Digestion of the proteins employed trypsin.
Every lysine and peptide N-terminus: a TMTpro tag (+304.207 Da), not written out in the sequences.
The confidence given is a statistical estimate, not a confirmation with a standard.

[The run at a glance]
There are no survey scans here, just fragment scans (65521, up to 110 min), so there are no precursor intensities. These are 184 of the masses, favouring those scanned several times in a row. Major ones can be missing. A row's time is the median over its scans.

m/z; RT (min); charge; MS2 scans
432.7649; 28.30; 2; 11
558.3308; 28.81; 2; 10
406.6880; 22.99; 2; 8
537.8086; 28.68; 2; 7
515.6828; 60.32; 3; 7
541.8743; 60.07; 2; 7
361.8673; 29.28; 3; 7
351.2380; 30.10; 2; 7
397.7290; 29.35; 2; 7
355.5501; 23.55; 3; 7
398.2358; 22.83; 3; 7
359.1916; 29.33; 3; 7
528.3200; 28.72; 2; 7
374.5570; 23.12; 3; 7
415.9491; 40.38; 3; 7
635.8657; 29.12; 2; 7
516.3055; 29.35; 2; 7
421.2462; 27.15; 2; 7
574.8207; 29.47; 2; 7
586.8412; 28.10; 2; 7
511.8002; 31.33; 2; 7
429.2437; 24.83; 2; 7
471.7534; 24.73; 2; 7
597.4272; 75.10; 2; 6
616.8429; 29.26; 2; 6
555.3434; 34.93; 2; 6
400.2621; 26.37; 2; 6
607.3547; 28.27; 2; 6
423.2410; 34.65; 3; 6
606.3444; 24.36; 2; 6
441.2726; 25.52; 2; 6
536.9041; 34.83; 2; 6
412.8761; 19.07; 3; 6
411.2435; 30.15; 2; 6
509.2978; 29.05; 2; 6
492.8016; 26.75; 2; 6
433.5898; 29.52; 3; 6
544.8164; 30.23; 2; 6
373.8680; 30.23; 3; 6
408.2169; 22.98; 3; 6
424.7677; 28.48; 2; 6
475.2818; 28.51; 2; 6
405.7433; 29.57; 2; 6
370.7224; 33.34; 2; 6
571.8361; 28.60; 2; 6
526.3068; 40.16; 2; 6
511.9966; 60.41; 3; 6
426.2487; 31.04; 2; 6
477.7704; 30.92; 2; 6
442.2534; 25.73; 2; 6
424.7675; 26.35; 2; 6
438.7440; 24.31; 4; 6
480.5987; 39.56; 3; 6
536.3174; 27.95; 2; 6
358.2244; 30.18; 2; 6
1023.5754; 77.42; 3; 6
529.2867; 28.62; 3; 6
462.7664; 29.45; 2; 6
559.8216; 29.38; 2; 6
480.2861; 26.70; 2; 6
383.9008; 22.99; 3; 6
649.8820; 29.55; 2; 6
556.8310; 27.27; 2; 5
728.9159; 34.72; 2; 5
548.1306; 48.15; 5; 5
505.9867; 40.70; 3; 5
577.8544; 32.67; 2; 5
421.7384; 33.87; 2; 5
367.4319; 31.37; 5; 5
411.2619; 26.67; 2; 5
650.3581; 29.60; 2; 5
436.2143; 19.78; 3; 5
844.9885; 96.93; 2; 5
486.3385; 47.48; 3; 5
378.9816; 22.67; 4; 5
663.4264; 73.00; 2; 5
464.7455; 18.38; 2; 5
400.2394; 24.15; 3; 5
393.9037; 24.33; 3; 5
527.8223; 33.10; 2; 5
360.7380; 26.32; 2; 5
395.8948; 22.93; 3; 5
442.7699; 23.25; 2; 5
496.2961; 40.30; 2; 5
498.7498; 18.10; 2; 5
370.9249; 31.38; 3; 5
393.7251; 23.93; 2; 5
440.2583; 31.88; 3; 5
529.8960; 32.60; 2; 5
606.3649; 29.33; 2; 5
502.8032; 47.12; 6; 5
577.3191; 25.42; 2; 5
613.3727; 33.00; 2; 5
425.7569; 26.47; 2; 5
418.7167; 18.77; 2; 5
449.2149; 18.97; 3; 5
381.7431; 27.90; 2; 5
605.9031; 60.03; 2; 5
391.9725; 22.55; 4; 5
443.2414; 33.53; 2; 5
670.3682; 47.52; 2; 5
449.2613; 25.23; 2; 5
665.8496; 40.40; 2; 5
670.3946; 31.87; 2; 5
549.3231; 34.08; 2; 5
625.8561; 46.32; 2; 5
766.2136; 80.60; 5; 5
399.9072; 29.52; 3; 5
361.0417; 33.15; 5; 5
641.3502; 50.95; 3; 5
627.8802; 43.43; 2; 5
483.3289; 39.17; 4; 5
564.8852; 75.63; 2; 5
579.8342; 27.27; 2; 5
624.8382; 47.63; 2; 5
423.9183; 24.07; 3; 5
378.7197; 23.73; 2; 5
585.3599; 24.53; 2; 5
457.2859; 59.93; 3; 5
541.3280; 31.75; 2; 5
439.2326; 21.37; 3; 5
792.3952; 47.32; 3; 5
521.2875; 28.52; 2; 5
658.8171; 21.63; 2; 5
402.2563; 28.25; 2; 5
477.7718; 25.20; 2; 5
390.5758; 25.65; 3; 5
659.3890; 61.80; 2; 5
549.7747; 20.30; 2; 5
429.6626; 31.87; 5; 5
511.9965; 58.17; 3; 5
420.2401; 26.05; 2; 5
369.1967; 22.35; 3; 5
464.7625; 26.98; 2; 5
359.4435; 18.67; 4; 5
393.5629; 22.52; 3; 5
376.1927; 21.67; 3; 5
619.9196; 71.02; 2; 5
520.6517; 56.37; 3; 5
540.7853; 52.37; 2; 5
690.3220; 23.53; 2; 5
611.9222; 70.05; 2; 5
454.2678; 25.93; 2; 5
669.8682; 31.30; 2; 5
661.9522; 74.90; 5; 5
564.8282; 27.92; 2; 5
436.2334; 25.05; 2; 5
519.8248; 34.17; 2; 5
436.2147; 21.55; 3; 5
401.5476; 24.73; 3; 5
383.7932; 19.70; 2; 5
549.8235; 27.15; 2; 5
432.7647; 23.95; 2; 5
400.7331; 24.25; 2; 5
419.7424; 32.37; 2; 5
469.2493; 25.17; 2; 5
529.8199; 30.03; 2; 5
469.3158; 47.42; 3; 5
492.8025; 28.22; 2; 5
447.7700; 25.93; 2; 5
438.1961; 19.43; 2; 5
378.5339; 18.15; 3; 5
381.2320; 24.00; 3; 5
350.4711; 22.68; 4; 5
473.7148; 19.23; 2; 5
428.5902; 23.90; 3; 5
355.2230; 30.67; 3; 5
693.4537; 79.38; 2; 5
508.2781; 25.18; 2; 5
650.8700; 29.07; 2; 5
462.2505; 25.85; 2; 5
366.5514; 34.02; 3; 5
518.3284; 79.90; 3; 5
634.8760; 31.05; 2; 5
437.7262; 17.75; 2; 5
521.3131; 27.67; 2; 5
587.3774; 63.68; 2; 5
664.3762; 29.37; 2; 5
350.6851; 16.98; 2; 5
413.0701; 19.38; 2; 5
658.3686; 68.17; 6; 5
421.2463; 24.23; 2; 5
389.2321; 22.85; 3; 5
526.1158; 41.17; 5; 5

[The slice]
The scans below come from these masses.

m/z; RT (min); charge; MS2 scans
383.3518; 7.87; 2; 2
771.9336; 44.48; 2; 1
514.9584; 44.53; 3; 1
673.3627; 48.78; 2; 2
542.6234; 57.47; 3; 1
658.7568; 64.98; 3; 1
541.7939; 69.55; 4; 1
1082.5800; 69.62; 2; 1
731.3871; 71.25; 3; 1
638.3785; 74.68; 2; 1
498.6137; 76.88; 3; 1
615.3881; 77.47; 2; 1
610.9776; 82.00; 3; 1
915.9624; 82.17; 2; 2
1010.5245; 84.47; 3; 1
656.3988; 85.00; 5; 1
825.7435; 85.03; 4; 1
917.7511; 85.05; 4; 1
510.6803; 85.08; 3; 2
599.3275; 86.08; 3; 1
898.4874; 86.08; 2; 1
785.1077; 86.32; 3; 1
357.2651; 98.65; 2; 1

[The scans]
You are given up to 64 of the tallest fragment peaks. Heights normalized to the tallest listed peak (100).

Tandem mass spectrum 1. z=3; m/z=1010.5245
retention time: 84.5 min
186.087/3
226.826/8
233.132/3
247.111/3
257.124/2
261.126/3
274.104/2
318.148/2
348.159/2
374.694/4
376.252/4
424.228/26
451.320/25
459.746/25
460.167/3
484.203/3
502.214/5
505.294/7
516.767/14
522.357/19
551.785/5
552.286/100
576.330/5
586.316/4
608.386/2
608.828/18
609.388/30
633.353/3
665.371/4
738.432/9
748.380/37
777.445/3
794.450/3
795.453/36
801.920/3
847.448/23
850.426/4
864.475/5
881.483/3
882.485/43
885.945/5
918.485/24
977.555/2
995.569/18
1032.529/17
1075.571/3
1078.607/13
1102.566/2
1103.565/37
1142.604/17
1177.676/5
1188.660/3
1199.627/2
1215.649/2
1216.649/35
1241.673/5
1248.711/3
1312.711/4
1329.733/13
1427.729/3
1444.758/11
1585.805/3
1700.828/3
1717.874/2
Candidate: AEAGDVANAILDGTDAVM(ox)LSGESAK - firm
Labelled peaks:
- 186.087: internal AN
- 233.132: internal M(ox)L-CO
- 247.111: internal VM(ox)
- 257.124: internal ANA
- 261.126: internal M(ox)L
- 274.104: internal DGT
- 318.148: internal AVM(ox)
- 348.159: internal M(ox)LS
- 376.252: b1
- 451.320: y1
- 505.294: b2
- 522.357: y2
- 576.330: b3
- 609.388: y3
- 633.353: b4
- 738.432: y4
- 748.380: b5
- 777.445: y5-H2O
- 795.453: y5
- 847.448: b6
- 864.475: y6-H2O
- 882.485: y6
- 918.485: b7
- 977.555: y7-H2O
- 995.569: y7
- 1032.529: b8
- 1075.571: a9
- 1078.607: y8-CH4SO
- 1103.565: b9
- 1142.604: y8
- 1177.676: y9-CH4SO
- 1188.660: a10
- 1199.627: b10-NH3
- 1216.649: b10
- 1241.673: y9
- 1248.711: y10-CH4SO
- 1312.711: y10
- 1329.733: b11
- 1427.729: y11
- 1444.758: b12
- 1585.805: y13
- 1700.828: y14

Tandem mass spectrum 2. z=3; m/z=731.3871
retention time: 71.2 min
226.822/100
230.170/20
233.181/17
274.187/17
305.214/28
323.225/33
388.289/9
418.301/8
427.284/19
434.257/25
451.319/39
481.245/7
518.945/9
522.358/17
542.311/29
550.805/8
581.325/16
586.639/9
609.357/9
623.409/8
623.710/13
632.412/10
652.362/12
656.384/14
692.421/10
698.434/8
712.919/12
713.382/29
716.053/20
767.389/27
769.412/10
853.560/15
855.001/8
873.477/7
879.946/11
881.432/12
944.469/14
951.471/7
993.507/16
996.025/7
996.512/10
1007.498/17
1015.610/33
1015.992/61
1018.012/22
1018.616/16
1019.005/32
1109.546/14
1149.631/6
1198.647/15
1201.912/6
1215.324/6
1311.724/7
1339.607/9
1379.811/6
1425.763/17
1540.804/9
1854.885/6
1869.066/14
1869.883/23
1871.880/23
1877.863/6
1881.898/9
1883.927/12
Candidate: EFADNLDS(fo)DFKVR - good
Labelled peaks:
- 274.187: y2
- 305.214: whole tag
- 427.284: y4^2
- 434.257: b1
- 542.311: y6^2
- 581.325: b2
- 652.362: b3
- 713.382: y9^2
- 767.389: b4
- 853.560: y4
- 879.946: y12^2
- 881.432: b5
- 951.471: b11-NH3^2
- 1109.546: b7
- 1198.647: y7
- 1311.724: y8
- 1339.607: b9
- 1425.763: y9
- 1540.804: y10

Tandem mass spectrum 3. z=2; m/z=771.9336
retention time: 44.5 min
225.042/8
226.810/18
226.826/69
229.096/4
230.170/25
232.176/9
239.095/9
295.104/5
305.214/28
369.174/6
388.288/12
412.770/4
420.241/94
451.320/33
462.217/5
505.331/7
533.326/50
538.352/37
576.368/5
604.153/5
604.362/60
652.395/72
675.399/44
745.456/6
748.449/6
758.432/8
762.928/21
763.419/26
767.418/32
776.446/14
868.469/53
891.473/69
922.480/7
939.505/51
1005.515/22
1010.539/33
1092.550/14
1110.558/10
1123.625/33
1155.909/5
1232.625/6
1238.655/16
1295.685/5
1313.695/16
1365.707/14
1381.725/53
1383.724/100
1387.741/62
Candidate: DLAATDNSK - firm
Labelled peaks:
- 305.214: whole tag
- 420.241: b1
- 451.320: y1
- 505.331: a2
- 533.326: b2
- 538.352: y2
- 576.368: a3
- 604.362: b3
- 652.395: y3
- 675.399: b4
- 748.449: a5
- 758.432: b5-H2O
- 762.928: prec-H2O^2
- 763.419: prec-NH3^2
- 767.418: y4
- 776.446: b5
- 868.469: y5
- 891.473: b6
- 922.480: y6-NH3
- 939.505: y6
- 1005.515: b7
- 1010.539: y7
- 1092.550: b8
- 1123.625: y8

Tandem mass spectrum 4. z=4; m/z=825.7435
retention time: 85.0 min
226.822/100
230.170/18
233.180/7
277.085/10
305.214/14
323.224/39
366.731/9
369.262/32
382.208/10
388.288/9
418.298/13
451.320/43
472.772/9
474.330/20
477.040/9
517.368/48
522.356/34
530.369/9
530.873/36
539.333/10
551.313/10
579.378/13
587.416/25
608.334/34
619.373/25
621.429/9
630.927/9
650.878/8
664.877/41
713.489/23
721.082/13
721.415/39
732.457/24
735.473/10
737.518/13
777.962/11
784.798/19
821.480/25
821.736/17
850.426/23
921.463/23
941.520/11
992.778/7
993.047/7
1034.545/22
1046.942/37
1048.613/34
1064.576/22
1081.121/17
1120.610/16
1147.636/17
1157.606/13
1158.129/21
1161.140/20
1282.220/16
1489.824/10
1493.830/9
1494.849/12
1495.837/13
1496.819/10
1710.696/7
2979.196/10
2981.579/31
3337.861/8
Candidate: KPLIISGTNAGSLEVIQAAANVAK with a sodium ion in place of a proton (+21.982 Da) (unlocalised) - tentative
Labelled peaks:
- 305.214: whole tag
- 369.262: b1^2
- 451.320: y1
- 474.330: b3^2
- 522.356: y2
- 530.873: b4^2
- 587.416: b5^2
- 621.429: y3
- 630.927: b6^2
- 735.473: y4
- 737.518: b1
- 821.480: prec-NH3^4
- 821.736: prec-NH3^4 isotope
- 941.520: y16^2
- 1120.610: y20^2
- 1282.220: y23^2

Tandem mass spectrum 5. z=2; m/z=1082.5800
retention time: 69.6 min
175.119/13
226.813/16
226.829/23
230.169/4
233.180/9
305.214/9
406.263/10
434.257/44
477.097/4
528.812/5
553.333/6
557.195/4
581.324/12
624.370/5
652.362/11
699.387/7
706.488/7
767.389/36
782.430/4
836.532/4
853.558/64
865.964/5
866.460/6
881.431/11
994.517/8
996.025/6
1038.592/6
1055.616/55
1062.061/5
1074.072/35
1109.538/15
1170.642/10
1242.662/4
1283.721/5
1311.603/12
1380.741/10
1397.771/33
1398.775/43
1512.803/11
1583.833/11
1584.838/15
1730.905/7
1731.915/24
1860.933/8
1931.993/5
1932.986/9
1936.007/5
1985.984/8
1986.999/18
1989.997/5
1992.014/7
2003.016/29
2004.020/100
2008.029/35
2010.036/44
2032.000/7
Relative to scan 2, the neutral mass is about 27.99 Da lighter. Shared peaks include scan 2's b1, b2, b3, b4, b5, b7 and y4. Moved by the same mass, divided by the ion's charge: scan 2's b9 to 1311.603, y7 to 1170.642, y8 to 1283.721, y9 to 1397.771, y9^2 to 699.387.
Candidate: EFADNLDSDFKVR - firm
Labelled peaks:
- 175.119: y1
- 305.214: whole tag
- 406.263: a1
- 434.257: b1
- 553.333: a2
- 581.324: b2
- 624.370: a3
- 652.362: b3
- 699.387: y9^2
- 706.488: y3
- 767.389: b4
- 836.532: y4-NH3
- 853.558: y4
- 881.431: b5
- 994.517: b6
- 1038.592: y6-NH3
- 1055.616: y6
- 1074.072: prec-NH3^2
- 1109.538: b7
- 1170.642: y7
- 1283.721: y8
- 1311.603: b9
- 1380.741: y9-NH3
- 1397.771: y9
- 1398.775: y9 isotope
- 1512.803: y10
- 1583.833: y11
- 1584.838: y11 isotope
- 1730.905: y12

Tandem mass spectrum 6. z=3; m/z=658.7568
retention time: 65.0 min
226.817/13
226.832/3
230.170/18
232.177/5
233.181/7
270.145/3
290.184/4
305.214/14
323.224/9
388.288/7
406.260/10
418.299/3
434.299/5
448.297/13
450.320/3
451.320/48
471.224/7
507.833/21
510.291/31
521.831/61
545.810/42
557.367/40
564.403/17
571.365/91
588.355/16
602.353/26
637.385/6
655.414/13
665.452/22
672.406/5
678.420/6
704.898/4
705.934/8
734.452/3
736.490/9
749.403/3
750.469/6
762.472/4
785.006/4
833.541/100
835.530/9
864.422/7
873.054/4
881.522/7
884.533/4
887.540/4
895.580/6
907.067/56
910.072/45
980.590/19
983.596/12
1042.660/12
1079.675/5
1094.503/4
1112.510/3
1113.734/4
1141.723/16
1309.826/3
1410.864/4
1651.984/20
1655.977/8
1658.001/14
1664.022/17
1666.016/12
Candidate: TGKFVPATLK - firm
Labelled peaks:
- 270.145: internal PAT
- 305.214: whole tag
- 406.260: b1
- 434.299: y1-NH3
- 448.297: b3^2
- 451.320: y1
- 521.831: b4^2
- 564.403: y2
- 571.365: b5^2
- 655.414: b7^2
- 665.452: y3
- 705.934: b8^2
- 736.490: y4
- 762.472: b9^2
- 785.006: y9^2
- 833.541: y5
- 895.580: b3
- 1042.660: b4
- 1079.675: y7
- 1113.734: a5
- 1141.723: b5
- 1410.864: b8
Another precursor seems to contribute: LTDDDM(ox)TIIEGK, 3+, precursor 659.02. Ions: y3 637.385, b4 749.403, y4 750.469, b5 864.422, b7 1112.510

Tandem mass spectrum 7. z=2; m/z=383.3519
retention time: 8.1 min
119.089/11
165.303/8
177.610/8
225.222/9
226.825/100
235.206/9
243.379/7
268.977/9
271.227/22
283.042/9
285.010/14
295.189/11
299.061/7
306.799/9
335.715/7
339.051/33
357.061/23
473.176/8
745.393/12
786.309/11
Candidate: none found

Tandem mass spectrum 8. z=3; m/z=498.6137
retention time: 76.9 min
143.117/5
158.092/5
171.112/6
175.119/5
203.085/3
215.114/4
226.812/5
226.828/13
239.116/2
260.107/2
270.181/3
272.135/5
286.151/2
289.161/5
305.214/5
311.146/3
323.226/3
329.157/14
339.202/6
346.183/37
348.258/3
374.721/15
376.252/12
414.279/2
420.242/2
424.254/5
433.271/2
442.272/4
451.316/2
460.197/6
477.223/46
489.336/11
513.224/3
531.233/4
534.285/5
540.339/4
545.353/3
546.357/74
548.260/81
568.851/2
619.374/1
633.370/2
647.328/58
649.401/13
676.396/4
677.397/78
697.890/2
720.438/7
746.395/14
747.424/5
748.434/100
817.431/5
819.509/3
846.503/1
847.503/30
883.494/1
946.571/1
Candidate: ALGMAVVAMGGGR - firm
Labelled peaks:
- 143.117: internal LG-CO
- 158.092: y1-NH3
- 171.112: internal LG
- 175.119: y1
- 203.085: internal MA
- 215.114: y2-NH3
- 239.116: y5^2
- 260.107: internal GMA
- 270.181: internal AVV
- 272.135: y3-NH3
- 289.161: y3
- 305.214: whole tag
- 329.157: y4-NH3
- 346.183: y4
- 348.258: a1
- 376.252: b1
- 460.197: y5-NH3
- 477.223: y5
- 489.336: b2
- 531.233: y6-NH3
- 546.357: b3
- 548.260: y6
- 647.328: y7
- 649.401: a4
- 677.397: b4
- 720.438: a5
- 746.395: y8
- 748.434: b5
- 817.431: y9
- 819.509: a6
- 847.503: b6
- 946.571: b7

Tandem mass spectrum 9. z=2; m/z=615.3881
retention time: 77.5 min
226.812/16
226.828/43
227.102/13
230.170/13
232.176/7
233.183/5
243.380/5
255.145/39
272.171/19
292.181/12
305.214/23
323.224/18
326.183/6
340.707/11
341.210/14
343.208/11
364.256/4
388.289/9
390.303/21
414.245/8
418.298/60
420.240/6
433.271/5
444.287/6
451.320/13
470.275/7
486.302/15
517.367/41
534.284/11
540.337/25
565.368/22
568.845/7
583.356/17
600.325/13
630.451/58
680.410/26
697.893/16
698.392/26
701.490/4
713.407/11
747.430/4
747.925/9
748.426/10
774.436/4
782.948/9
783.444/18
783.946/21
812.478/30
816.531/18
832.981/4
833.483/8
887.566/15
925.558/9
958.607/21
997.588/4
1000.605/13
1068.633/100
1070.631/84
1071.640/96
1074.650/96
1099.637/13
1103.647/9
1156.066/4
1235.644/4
Candidate: IVIWAAPR - firm
Labelled peaks:
- 255.145: y2-NH3
- 272.171: y2
- 305.214: whole tag
- 326.183: y3-NH3
- 343.208: y3
- 390.303: a1
- 414.245: y4
- 418.298: b1
- 470.275: internal VIWA
- 517.367: b2
- 600.325: y5
- 630.451: b3
- 713.407: y6
- 812.478: y7
- 816.531: b4
- 887.566: b5
- 958.607: b6

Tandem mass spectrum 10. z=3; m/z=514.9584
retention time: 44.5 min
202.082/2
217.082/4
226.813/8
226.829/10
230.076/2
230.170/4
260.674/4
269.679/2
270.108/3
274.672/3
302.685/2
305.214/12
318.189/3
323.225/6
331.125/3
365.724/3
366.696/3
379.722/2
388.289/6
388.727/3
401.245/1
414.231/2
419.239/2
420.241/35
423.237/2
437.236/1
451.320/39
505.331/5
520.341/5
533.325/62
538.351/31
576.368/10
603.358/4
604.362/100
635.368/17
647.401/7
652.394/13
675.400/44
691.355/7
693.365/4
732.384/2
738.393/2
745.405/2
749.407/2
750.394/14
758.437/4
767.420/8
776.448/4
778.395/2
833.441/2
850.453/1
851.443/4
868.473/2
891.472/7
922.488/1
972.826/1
The same neutral mass as scan 3, in a different charge state and at about the same time. Recurring here: that scan's b4, b5, b6, y1, y2, y3, y4 and y5.
Candidate: DLAATDNSK - firm
Labelled peaks:
- 202.082: internal NS
- 217.082: internal TD
- 230.076: internal DN
- 260.674: y2-H2O^2
- 269.679: y2^2
- 305.214: whole tag
- 318.189: y3-NH3^2
- 331.125: internal TDN
- 420.241: b1
- 451.320: y1
- 505.331: a2
- 520.341: y2-H2O
- 533.325: b2
- 538.351: y2
- 576.368: a3
- 604.362: b3
- 635.368: y3-NH3
- 647.401: a4
- 652.394: y3
- 675.400: b4
- 749.407: y4-H2O
- 750.394: y4-NH3
- 758.437: b5-H2O
- 767.420: y4
- 776.448: b5
- 850.453: y5-H2O
- 851.443: y5-NH3
- 868.473: y5
- 891.472: b6
- 922.488: y6-NH3

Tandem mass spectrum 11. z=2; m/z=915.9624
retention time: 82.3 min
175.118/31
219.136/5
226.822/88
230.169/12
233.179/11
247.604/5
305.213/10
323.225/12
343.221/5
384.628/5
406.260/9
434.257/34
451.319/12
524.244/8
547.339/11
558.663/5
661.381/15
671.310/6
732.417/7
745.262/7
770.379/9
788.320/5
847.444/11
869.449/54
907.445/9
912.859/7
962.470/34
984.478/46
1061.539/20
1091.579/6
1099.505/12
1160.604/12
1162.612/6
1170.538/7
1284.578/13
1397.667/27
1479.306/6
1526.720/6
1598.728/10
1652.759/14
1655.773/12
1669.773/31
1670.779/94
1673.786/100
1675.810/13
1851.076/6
Candidate: ELNADDVVFSFDR - firm
Labelled peaks:
- 175.118: y1
- 305.213: whole tag
- 406.260: a1
- 434.257: b1
- 524.244: y4
- 547.339: b2
- 661.381: b3
- 671.310: y5
- 732.417: b4
- 770.379: y6
- 847.444: b5
- 869.449: y7
- 907.445: prec-NH3^2
- 962.470: b6
- 984.478: y8
- 1061.539: b7
- 1099.505: y9
- 1160.604: b8
- 1170.538: y10
- 1284.578: y11
- 1397.667: y12

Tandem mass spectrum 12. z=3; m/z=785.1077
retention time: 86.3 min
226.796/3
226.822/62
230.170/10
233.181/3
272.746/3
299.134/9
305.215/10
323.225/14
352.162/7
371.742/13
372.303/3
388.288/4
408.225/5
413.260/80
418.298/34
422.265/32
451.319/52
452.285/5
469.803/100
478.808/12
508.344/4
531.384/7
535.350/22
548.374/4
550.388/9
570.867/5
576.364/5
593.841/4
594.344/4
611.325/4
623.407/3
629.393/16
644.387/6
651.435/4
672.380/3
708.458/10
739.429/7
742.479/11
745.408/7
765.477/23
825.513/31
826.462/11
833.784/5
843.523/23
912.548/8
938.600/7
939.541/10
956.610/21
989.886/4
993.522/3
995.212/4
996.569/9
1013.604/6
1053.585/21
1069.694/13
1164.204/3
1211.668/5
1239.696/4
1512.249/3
Candidate: IGTYSLGGWTTFGGTVK - firm
Labelled peaks:
- 305.215: whole tag
- 418.298: b1
- 451.319: y1
- 548.374: a3
- 550.388: y2
- 576.364: b3
- 651.435: y3
- 708.458: y4
- 739.429: b4
- 765.477: y5
- 826.462: b5
- 912.548: y6
- 939.541: b6
- 996.569: b7
- 1013.604: y7
- 1053.585: b8

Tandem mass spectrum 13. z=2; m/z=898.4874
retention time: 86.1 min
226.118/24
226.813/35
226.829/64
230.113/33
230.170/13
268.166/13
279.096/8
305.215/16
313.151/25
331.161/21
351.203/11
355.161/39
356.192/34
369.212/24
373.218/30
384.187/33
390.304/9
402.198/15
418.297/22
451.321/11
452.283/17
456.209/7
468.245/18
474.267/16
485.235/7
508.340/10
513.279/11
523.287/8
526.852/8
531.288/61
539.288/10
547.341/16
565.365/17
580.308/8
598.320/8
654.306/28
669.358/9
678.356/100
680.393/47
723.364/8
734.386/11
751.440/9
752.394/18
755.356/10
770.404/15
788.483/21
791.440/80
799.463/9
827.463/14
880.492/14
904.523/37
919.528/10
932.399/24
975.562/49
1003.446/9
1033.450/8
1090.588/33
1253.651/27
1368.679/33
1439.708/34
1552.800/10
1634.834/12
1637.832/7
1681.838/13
Candidate: FLWEMNYGK - good
Labelled peaks:
- 305.215: whole tag
- 451.321: y1
- 452.283: b1
- 508.340: y2
- 565.365: b2
- 751.440: b3
- 880.492: b4

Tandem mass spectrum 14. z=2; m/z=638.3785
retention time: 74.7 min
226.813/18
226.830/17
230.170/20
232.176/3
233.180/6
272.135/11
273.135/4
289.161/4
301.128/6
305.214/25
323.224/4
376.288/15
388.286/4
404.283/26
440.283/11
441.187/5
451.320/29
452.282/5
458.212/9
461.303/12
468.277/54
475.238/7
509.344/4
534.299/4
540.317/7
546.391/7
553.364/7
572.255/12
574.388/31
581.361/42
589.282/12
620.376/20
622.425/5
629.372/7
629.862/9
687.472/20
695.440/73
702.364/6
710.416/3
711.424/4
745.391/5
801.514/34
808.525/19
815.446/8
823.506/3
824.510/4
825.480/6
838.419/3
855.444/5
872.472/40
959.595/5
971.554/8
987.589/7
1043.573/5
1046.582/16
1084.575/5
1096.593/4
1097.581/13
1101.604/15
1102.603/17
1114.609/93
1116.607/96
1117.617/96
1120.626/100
Candidate: VGLLNWNR - firm
Labelled peaks:
- 272.135: y2-NH3
- 289.161: y2
- 305.214: whole tag
- 376.288: a1
- 404.283: b1
- 458.212: y3-NH3
- 461.303: b2
- 475.238: y3
- 546.391: a3
- 572.255: y4-NH3
- 574.388: b3
- 589.282: y4
- 629.372: prec-H2O^2
- 629.862: prec-NH3^2
- 687.472: b4
- 702.364: y5
- 801.514: b5
- 815.446: y6
- 855.444: y7-NH3
- 872.472: y7
- 959.595: a6
- 987.589: b6

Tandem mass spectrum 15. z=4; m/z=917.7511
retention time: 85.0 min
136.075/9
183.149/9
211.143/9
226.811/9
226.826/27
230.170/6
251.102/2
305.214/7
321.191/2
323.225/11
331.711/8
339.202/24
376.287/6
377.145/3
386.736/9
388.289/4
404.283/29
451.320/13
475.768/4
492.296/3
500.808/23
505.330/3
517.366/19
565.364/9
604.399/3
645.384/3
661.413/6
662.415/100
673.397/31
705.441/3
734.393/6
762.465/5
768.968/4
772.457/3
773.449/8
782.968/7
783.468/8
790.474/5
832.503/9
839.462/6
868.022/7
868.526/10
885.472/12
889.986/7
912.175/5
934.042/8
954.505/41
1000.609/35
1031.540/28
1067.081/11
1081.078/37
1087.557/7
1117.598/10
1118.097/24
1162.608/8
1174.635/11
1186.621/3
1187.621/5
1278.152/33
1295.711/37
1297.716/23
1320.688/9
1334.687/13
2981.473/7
Candidate: VTVTGMGMVMRPITEPGVYSSGIPLQPNK - firm
Labelled peaks:
- 136.075: Y immonium
- 183.149: internal PI-CO
- 211.143: internal PI
- 251.102: internal YS
- 305.214: whole tag
- 331.711: y3^2
- 339.202: internal PLQ
- 376.287: a1
- 404.283: b1
- 451.320: y1
- 492.296: y6-NH3^2
- 500.808: y6^2
- 505.330: b2
- 565.364: y2
- 604.399: b3
- 645.384: y3-NH3
- 662.415: y3
- 705.441: b4
- 734.393: b11^2
- 762.465: b5
- 773.449: y4-NH3
- 790.474: y4
- 839.462: b13^2
- 889.986: b14^2
- 954.505: b15^2
- 1000.609: y6
- 1031.540: b17^2
- 1081.078: b18^2
- 1162.608: b19^2
- 1278.152: b22^2
- 1334.687: b23^2

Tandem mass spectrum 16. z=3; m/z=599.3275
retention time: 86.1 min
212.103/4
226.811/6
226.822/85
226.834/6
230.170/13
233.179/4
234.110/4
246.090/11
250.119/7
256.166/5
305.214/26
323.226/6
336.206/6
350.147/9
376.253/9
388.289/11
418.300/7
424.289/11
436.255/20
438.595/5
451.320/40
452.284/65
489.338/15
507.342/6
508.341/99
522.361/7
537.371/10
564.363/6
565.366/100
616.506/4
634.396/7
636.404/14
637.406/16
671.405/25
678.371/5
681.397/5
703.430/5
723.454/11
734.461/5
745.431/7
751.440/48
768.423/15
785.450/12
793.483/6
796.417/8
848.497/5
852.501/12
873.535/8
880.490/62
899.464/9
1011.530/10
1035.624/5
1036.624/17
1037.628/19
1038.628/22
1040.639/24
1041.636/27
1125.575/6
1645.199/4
Same neutral mass as scan 13, in a different charge state and at about the same time. The peaks in common include that scan's b1, b2, b3, b4, y1 and y2.
Candidate: FLWEMNYGK - firm
Labelled peaks:
- 246.090: internal MN
- 305.214: whole tag
- 336.206: y3^2
- 424.289: a1
- 451.320: y1
- 452.284: b1
- 508.341: y2
- 537.371: a2
- 565.366: b2
- 671.405: y3
- 723.454: a3
- 751.440: b3
- 768.423: y4-NH3
- 785.450: y4
- 880.490: b4
- 899.464: y5-NH3
- 1011.530: b5
- 1125.575: b6

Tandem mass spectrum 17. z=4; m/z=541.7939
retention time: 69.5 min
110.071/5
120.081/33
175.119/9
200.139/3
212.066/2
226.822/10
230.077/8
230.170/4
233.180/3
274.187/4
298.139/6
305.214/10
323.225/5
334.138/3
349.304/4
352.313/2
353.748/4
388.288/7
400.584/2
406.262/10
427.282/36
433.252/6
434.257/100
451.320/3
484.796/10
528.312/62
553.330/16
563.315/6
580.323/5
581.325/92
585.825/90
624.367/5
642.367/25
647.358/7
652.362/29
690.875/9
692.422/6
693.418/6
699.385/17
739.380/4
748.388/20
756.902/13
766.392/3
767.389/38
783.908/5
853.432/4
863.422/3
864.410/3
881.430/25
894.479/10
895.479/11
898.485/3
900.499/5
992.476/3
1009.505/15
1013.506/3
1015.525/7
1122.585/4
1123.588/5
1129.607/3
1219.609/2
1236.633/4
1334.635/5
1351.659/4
Same neutral mass as scan 5, in a different charge state and at about the same time. Recurring here: that scan's b1, b2, b3, b4, b5, y1 and y9^2.
Candidate: EFADNLDSDFKVR - firm
Labelled peaks:
- 120.081: F immonium
- 175.119: y1
- 230.077: internal DN
- 274.187: y2
- 305.214: whole tag
- 334.138: internal FAD
- 353.748: y3^2
- 406.262: a1
- 427.282: y4^2
- 434.257: b1
- 484.796: y5^2
- 528.312: y6^2
- 553.330: a2
- 563.315: b2-H2O
- 581.325: b2
- 585.825: y7^2
- 624.367: a3
- 642.367: y8^2
- 652.362: b3
- 690.875: y9-NH3^2
- 699.385: y9^2
- 748.388: y10-NH3^2
- 756.902: y10^2
- 767.389: b4
- 783.908: y11-NH3^2
- 853.432: a5
- 863.422: b5-H2O
- 864.410: b5-NH3
- 881.430: b5

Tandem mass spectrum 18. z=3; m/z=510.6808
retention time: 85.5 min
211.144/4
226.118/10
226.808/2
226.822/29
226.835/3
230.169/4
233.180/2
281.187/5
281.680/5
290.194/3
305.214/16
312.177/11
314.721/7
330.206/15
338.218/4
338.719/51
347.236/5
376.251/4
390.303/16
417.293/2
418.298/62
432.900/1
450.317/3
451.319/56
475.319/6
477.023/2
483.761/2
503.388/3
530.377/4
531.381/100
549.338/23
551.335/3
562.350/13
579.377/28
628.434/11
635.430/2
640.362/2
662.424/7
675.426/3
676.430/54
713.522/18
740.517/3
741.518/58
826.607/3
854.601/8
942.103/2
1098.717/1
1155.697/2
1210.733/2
Candidate: ILPLLPQK - firm
Labelled peaks:
- 211.144: internal LP
- 226.118: internal PQ
- 281.680: y2-NH3^2
- 290.194: y2^2
- 305.214: whole tag
- 330.206: y3-NH3^2
- 338.719: y3^2
- 390.303: a1
- 418.298: b1
- 451.319: y1
- 503.388: a2
- 531.381: b2
- 549.338: internal PLLPQ
- 562.350: y2-NH3
- 579.377: y2
- 628.434: b3
- 676.430: y3
- 713.522: a4
- 741.518: b4
- 826.607: a5
- 854.601: b5

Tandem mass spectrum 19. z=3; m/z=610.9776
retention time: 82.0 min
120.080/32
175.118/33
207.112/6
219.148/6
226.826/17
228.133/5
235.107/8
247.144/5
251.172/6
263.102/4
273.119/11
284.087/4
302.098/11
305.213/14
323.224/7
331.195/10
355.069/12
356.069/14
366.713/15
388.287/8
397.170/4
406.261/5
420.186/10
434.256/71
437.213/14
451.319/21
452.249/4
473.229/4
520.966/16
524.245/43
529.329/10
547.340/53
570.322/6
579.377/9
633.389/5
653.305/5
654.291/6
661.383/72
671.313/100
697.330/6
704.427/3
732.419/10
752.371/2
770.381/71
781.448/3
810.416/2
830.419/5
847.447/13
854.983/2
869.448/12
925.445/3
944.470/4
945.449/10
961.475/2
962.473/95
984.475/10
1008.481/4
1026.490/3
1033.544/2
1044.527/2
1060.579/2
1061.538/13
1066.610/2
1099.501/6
Same neutral mass as scan 11, at another charge and at about the same time. The peaks in common include that scan's b7, y1, y4, y5, y6, y7, y8 and y9.
Candidate: ELNADDVVFSFDR - firm
Labelled peaks:
- 120.080: F immonium
- 175.118: y1
- 207.112: internal FS-CO
- 219.148: internal VF-CO
- 228.133: internal LN
- 235.107: internal FS
- 247.144: internal VF
- 263.102: internal FD
- 273.119: y2-NH3
- 302.098: internal ADD
- 305.213: whole tag
- 406.261: a1
- 420.186: y3-NH3
- 434.256: b1
- 437.213: y3
- 524.245: y4
- 529.329: b2-H2O
- 547.340: b2
- 633.389: a3
- 653.305: y5-H2O
- 654.291: y5-NH3
- 661.383: b3
- 671.313: y5
- 704.427: a4
- 732.419: b4
- 752.371: y6-H2O
- 770.381: y6
- 830.419: b5-NH3
- 847.447: b5
- 869.448: y7
- 944.470: b6-H2O
- 945.449: b6-NH3
- 962.473: b6
- 984.475: y8
- 1033.544: a7
- 1061.538: b7
- 1099.501: y9

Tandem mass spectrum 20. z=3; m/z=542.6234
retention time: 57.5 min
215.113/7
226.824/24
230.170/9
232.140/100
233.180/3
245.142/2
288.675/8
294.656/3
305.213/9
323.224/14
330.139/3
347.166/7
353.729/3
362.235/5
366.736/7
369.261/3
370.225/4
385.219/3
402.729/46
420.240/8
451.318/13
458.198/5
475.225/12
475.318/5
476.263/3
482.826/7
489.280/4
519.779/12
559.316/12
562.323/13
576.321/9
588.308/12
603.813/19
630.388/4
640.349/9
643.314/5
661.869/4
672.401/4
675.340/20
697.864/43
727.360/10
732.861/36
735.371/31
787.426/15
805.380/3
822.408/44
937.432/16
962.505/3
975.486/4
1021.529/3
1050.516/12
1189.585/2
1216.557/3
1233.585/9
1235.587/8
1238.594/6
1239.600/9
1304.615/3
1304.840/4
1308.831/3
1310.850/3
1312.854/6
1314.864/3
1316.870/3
Candidate: DRLDFSLQDGR - firm
Labelled peaks:
- 215.113: y2-NH3
- 232.140: y2
- 288.675: b2^2
- 294.656: y5^2
- 305.213: whole tag
- 330.139: y3-NH3
- 347.166: y3
- 385.219: internal RLD
- 402.729: b4^2
- 420.240: b1
- 458.198: y4-NH3
- 475.225: y4
- 476.263: b5^2
- 519.779: b6^2
- 559.316: b2-NH3
- 576.321: b7^2
- 588.308: y5
- 603.813: y10^2
- 640.349: b8^2
- 672.401: b3-NH3
- 675.340: y6
- 697.864: b9^2
- 787.426: b4-NH3
- 805.380: y7-NH3
- 822.408: y7
- 937.432: y8
- 1021.529: b6-NH3
- 1050.516: y9
- 1189.585: y10-NH3

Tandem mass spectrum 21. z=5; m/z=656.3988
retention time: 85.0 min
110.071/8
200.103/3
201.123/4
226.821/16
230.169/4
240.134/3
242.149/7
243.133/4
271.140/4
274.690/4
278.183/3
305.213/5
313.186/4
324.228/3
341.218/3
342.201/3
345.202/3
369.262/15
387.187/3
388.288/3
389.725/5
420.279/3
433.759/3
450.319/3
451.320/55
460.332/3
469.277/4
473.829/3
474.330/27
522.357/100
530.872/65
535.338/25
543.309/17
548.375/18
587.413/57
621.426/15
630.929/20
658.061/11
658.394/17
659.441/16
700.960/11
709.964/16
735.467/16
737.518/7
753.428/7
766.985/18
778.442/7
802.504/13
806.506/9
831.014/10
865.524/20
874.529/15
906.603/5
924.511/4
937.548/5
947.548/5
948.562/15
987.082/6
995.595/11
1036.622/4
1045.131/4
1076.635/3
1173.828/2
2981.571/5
Candidate: KPLIISGTNAGSLEVIQAAANVAK - firm
Labelled peaks:
- 200.103: internal QA
- 201.123: internal IS
- 242.149: internal IQ
- 243.133: internal LE
- 271.140: internal QAA
- 305.213: whole tag
- 313.186: internal IQA
- 324.228: internal PLI
- 341.218: internal VIQ
- 342.201: internal LEV
- 369.262: b1^2
- 387.187: internal GSLE
- 451.320: y1
- 474.330: b3^2
- 522.357: y2
- 530.872: b4^2
- 587.413: b5^2
- 621.426: y3
- 630.929: b6^2
- 659.441: b7^2
- 700.960: b8-H2O^2
- 709.964: b8^2
- 735.467: y4
- 737.518: b1
- 766.985: b9^2
- 802.504: b10^2
- 806.506: y5
- 831.014: b11^2
- 865.524: b12-H2O^2
- 874.529: b12^2
- 987.082: b14-NH3^2
- 995.595: b14^2
- 1036.622: b15-NH3^2
- 1045.131: b15^2
- 1076.635: y8
- 1173.828: b5

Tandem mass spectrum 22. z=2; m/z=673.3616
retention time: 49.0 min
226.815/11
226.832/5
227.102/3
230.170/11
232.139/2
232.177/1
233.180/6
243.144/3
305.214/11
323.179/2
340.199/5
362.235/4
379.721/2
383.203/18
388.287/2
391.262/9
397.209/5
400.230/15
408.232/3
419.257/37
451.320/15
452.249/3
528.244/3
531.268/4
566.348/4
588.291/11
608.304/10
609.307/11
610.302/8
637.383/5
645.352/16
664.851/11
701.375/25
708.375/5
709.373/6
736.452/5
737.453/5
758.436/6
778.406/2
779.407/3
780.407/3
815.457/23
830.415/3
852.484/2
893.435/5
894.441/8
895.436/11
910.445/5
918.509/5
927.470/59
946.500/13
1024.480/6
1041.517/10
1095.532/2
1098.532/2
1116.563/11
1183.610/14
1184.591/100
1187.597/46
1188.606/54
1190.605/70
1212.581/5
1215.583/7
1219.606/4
Candidate: NPELGMPAGR - firm
Labelled peaks:
- 232.139: y2
- 305.214: whole tag
- 383.203: y4-NH3
- 391.262: a1
- 397.209: internal PELG
- 400.230: y4
- 419.257: b1
- 528.244: internal PELGM
- 531.268: y5
- 588.291: y6
- 645.352: b3
- 664.851: prec-NH3^2
- 701.375: y7
- 758.436: b4
- 815.457: b5
- 830.415: y8
- 910.445: y9-NH3
- 927.470: y9
- 946.500: b6
Another precursor seems to contribute: GMDVADK, 2+, precursor 672.38. Ions: y1 451.320, y2 566.348, b3 608.304, y3 637.383, y4 736.452, b5 778.406, b6 893.435

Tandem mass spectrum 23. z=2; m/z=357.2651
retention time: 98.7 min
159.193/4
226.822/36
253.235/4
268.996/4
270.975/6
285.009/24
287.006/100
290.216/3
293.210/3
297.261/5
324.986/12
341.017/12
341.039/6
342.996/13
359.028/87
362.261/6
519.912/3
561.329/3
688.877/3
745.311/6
Candidate: no confident match

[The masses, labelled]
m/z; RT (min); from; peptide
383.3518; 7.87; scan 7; unknown
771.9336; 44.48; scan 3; DLAATDNSK
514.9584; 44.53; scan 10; DLAATDNSK
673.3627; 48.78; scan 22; NPELGMPAGR
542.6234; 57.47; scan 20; DRLDFSLQDGR
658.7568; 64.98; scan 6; TGKFVPATLK
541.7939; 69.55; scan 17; EFADNLDSDFKVR
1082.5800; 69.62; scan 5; EFADNLDSDFKVR
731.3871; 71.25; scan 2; EFADNLDS(fo)DFKVR
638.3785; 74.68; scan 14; VGLLNWNR
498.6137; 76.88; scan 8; ALGMAVVAMGGGR
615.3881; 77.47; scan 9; IVIWAAPR
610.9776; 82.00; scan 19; ELNADDVVFSFDR
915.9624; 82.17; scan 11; ELNADDVVFSFDR
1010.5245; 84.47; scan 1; AEAGDVANAILDGTDAVM(ox)LSGESAK
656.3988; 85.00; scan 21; KPLIISGTNAGSLEVIQAAANVAK
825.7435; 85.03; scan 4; KPLIISGTNAGSLEVIQAAANVAK with a sodium ion in place of a proton (+21.982 Da) (unlocalised) (only a guess)
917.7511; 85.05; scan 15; VTVTGMGMVMRPITEPGVYSSGIPLQPNK
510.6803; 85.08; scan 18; ILPLLPQK
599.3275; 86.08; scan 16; FLWEMNYGK
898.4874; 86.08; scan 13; FLWEMNYGK
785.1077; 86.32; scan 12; IGTYSLGGWTTFGGTVK
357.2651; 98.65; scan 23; unknown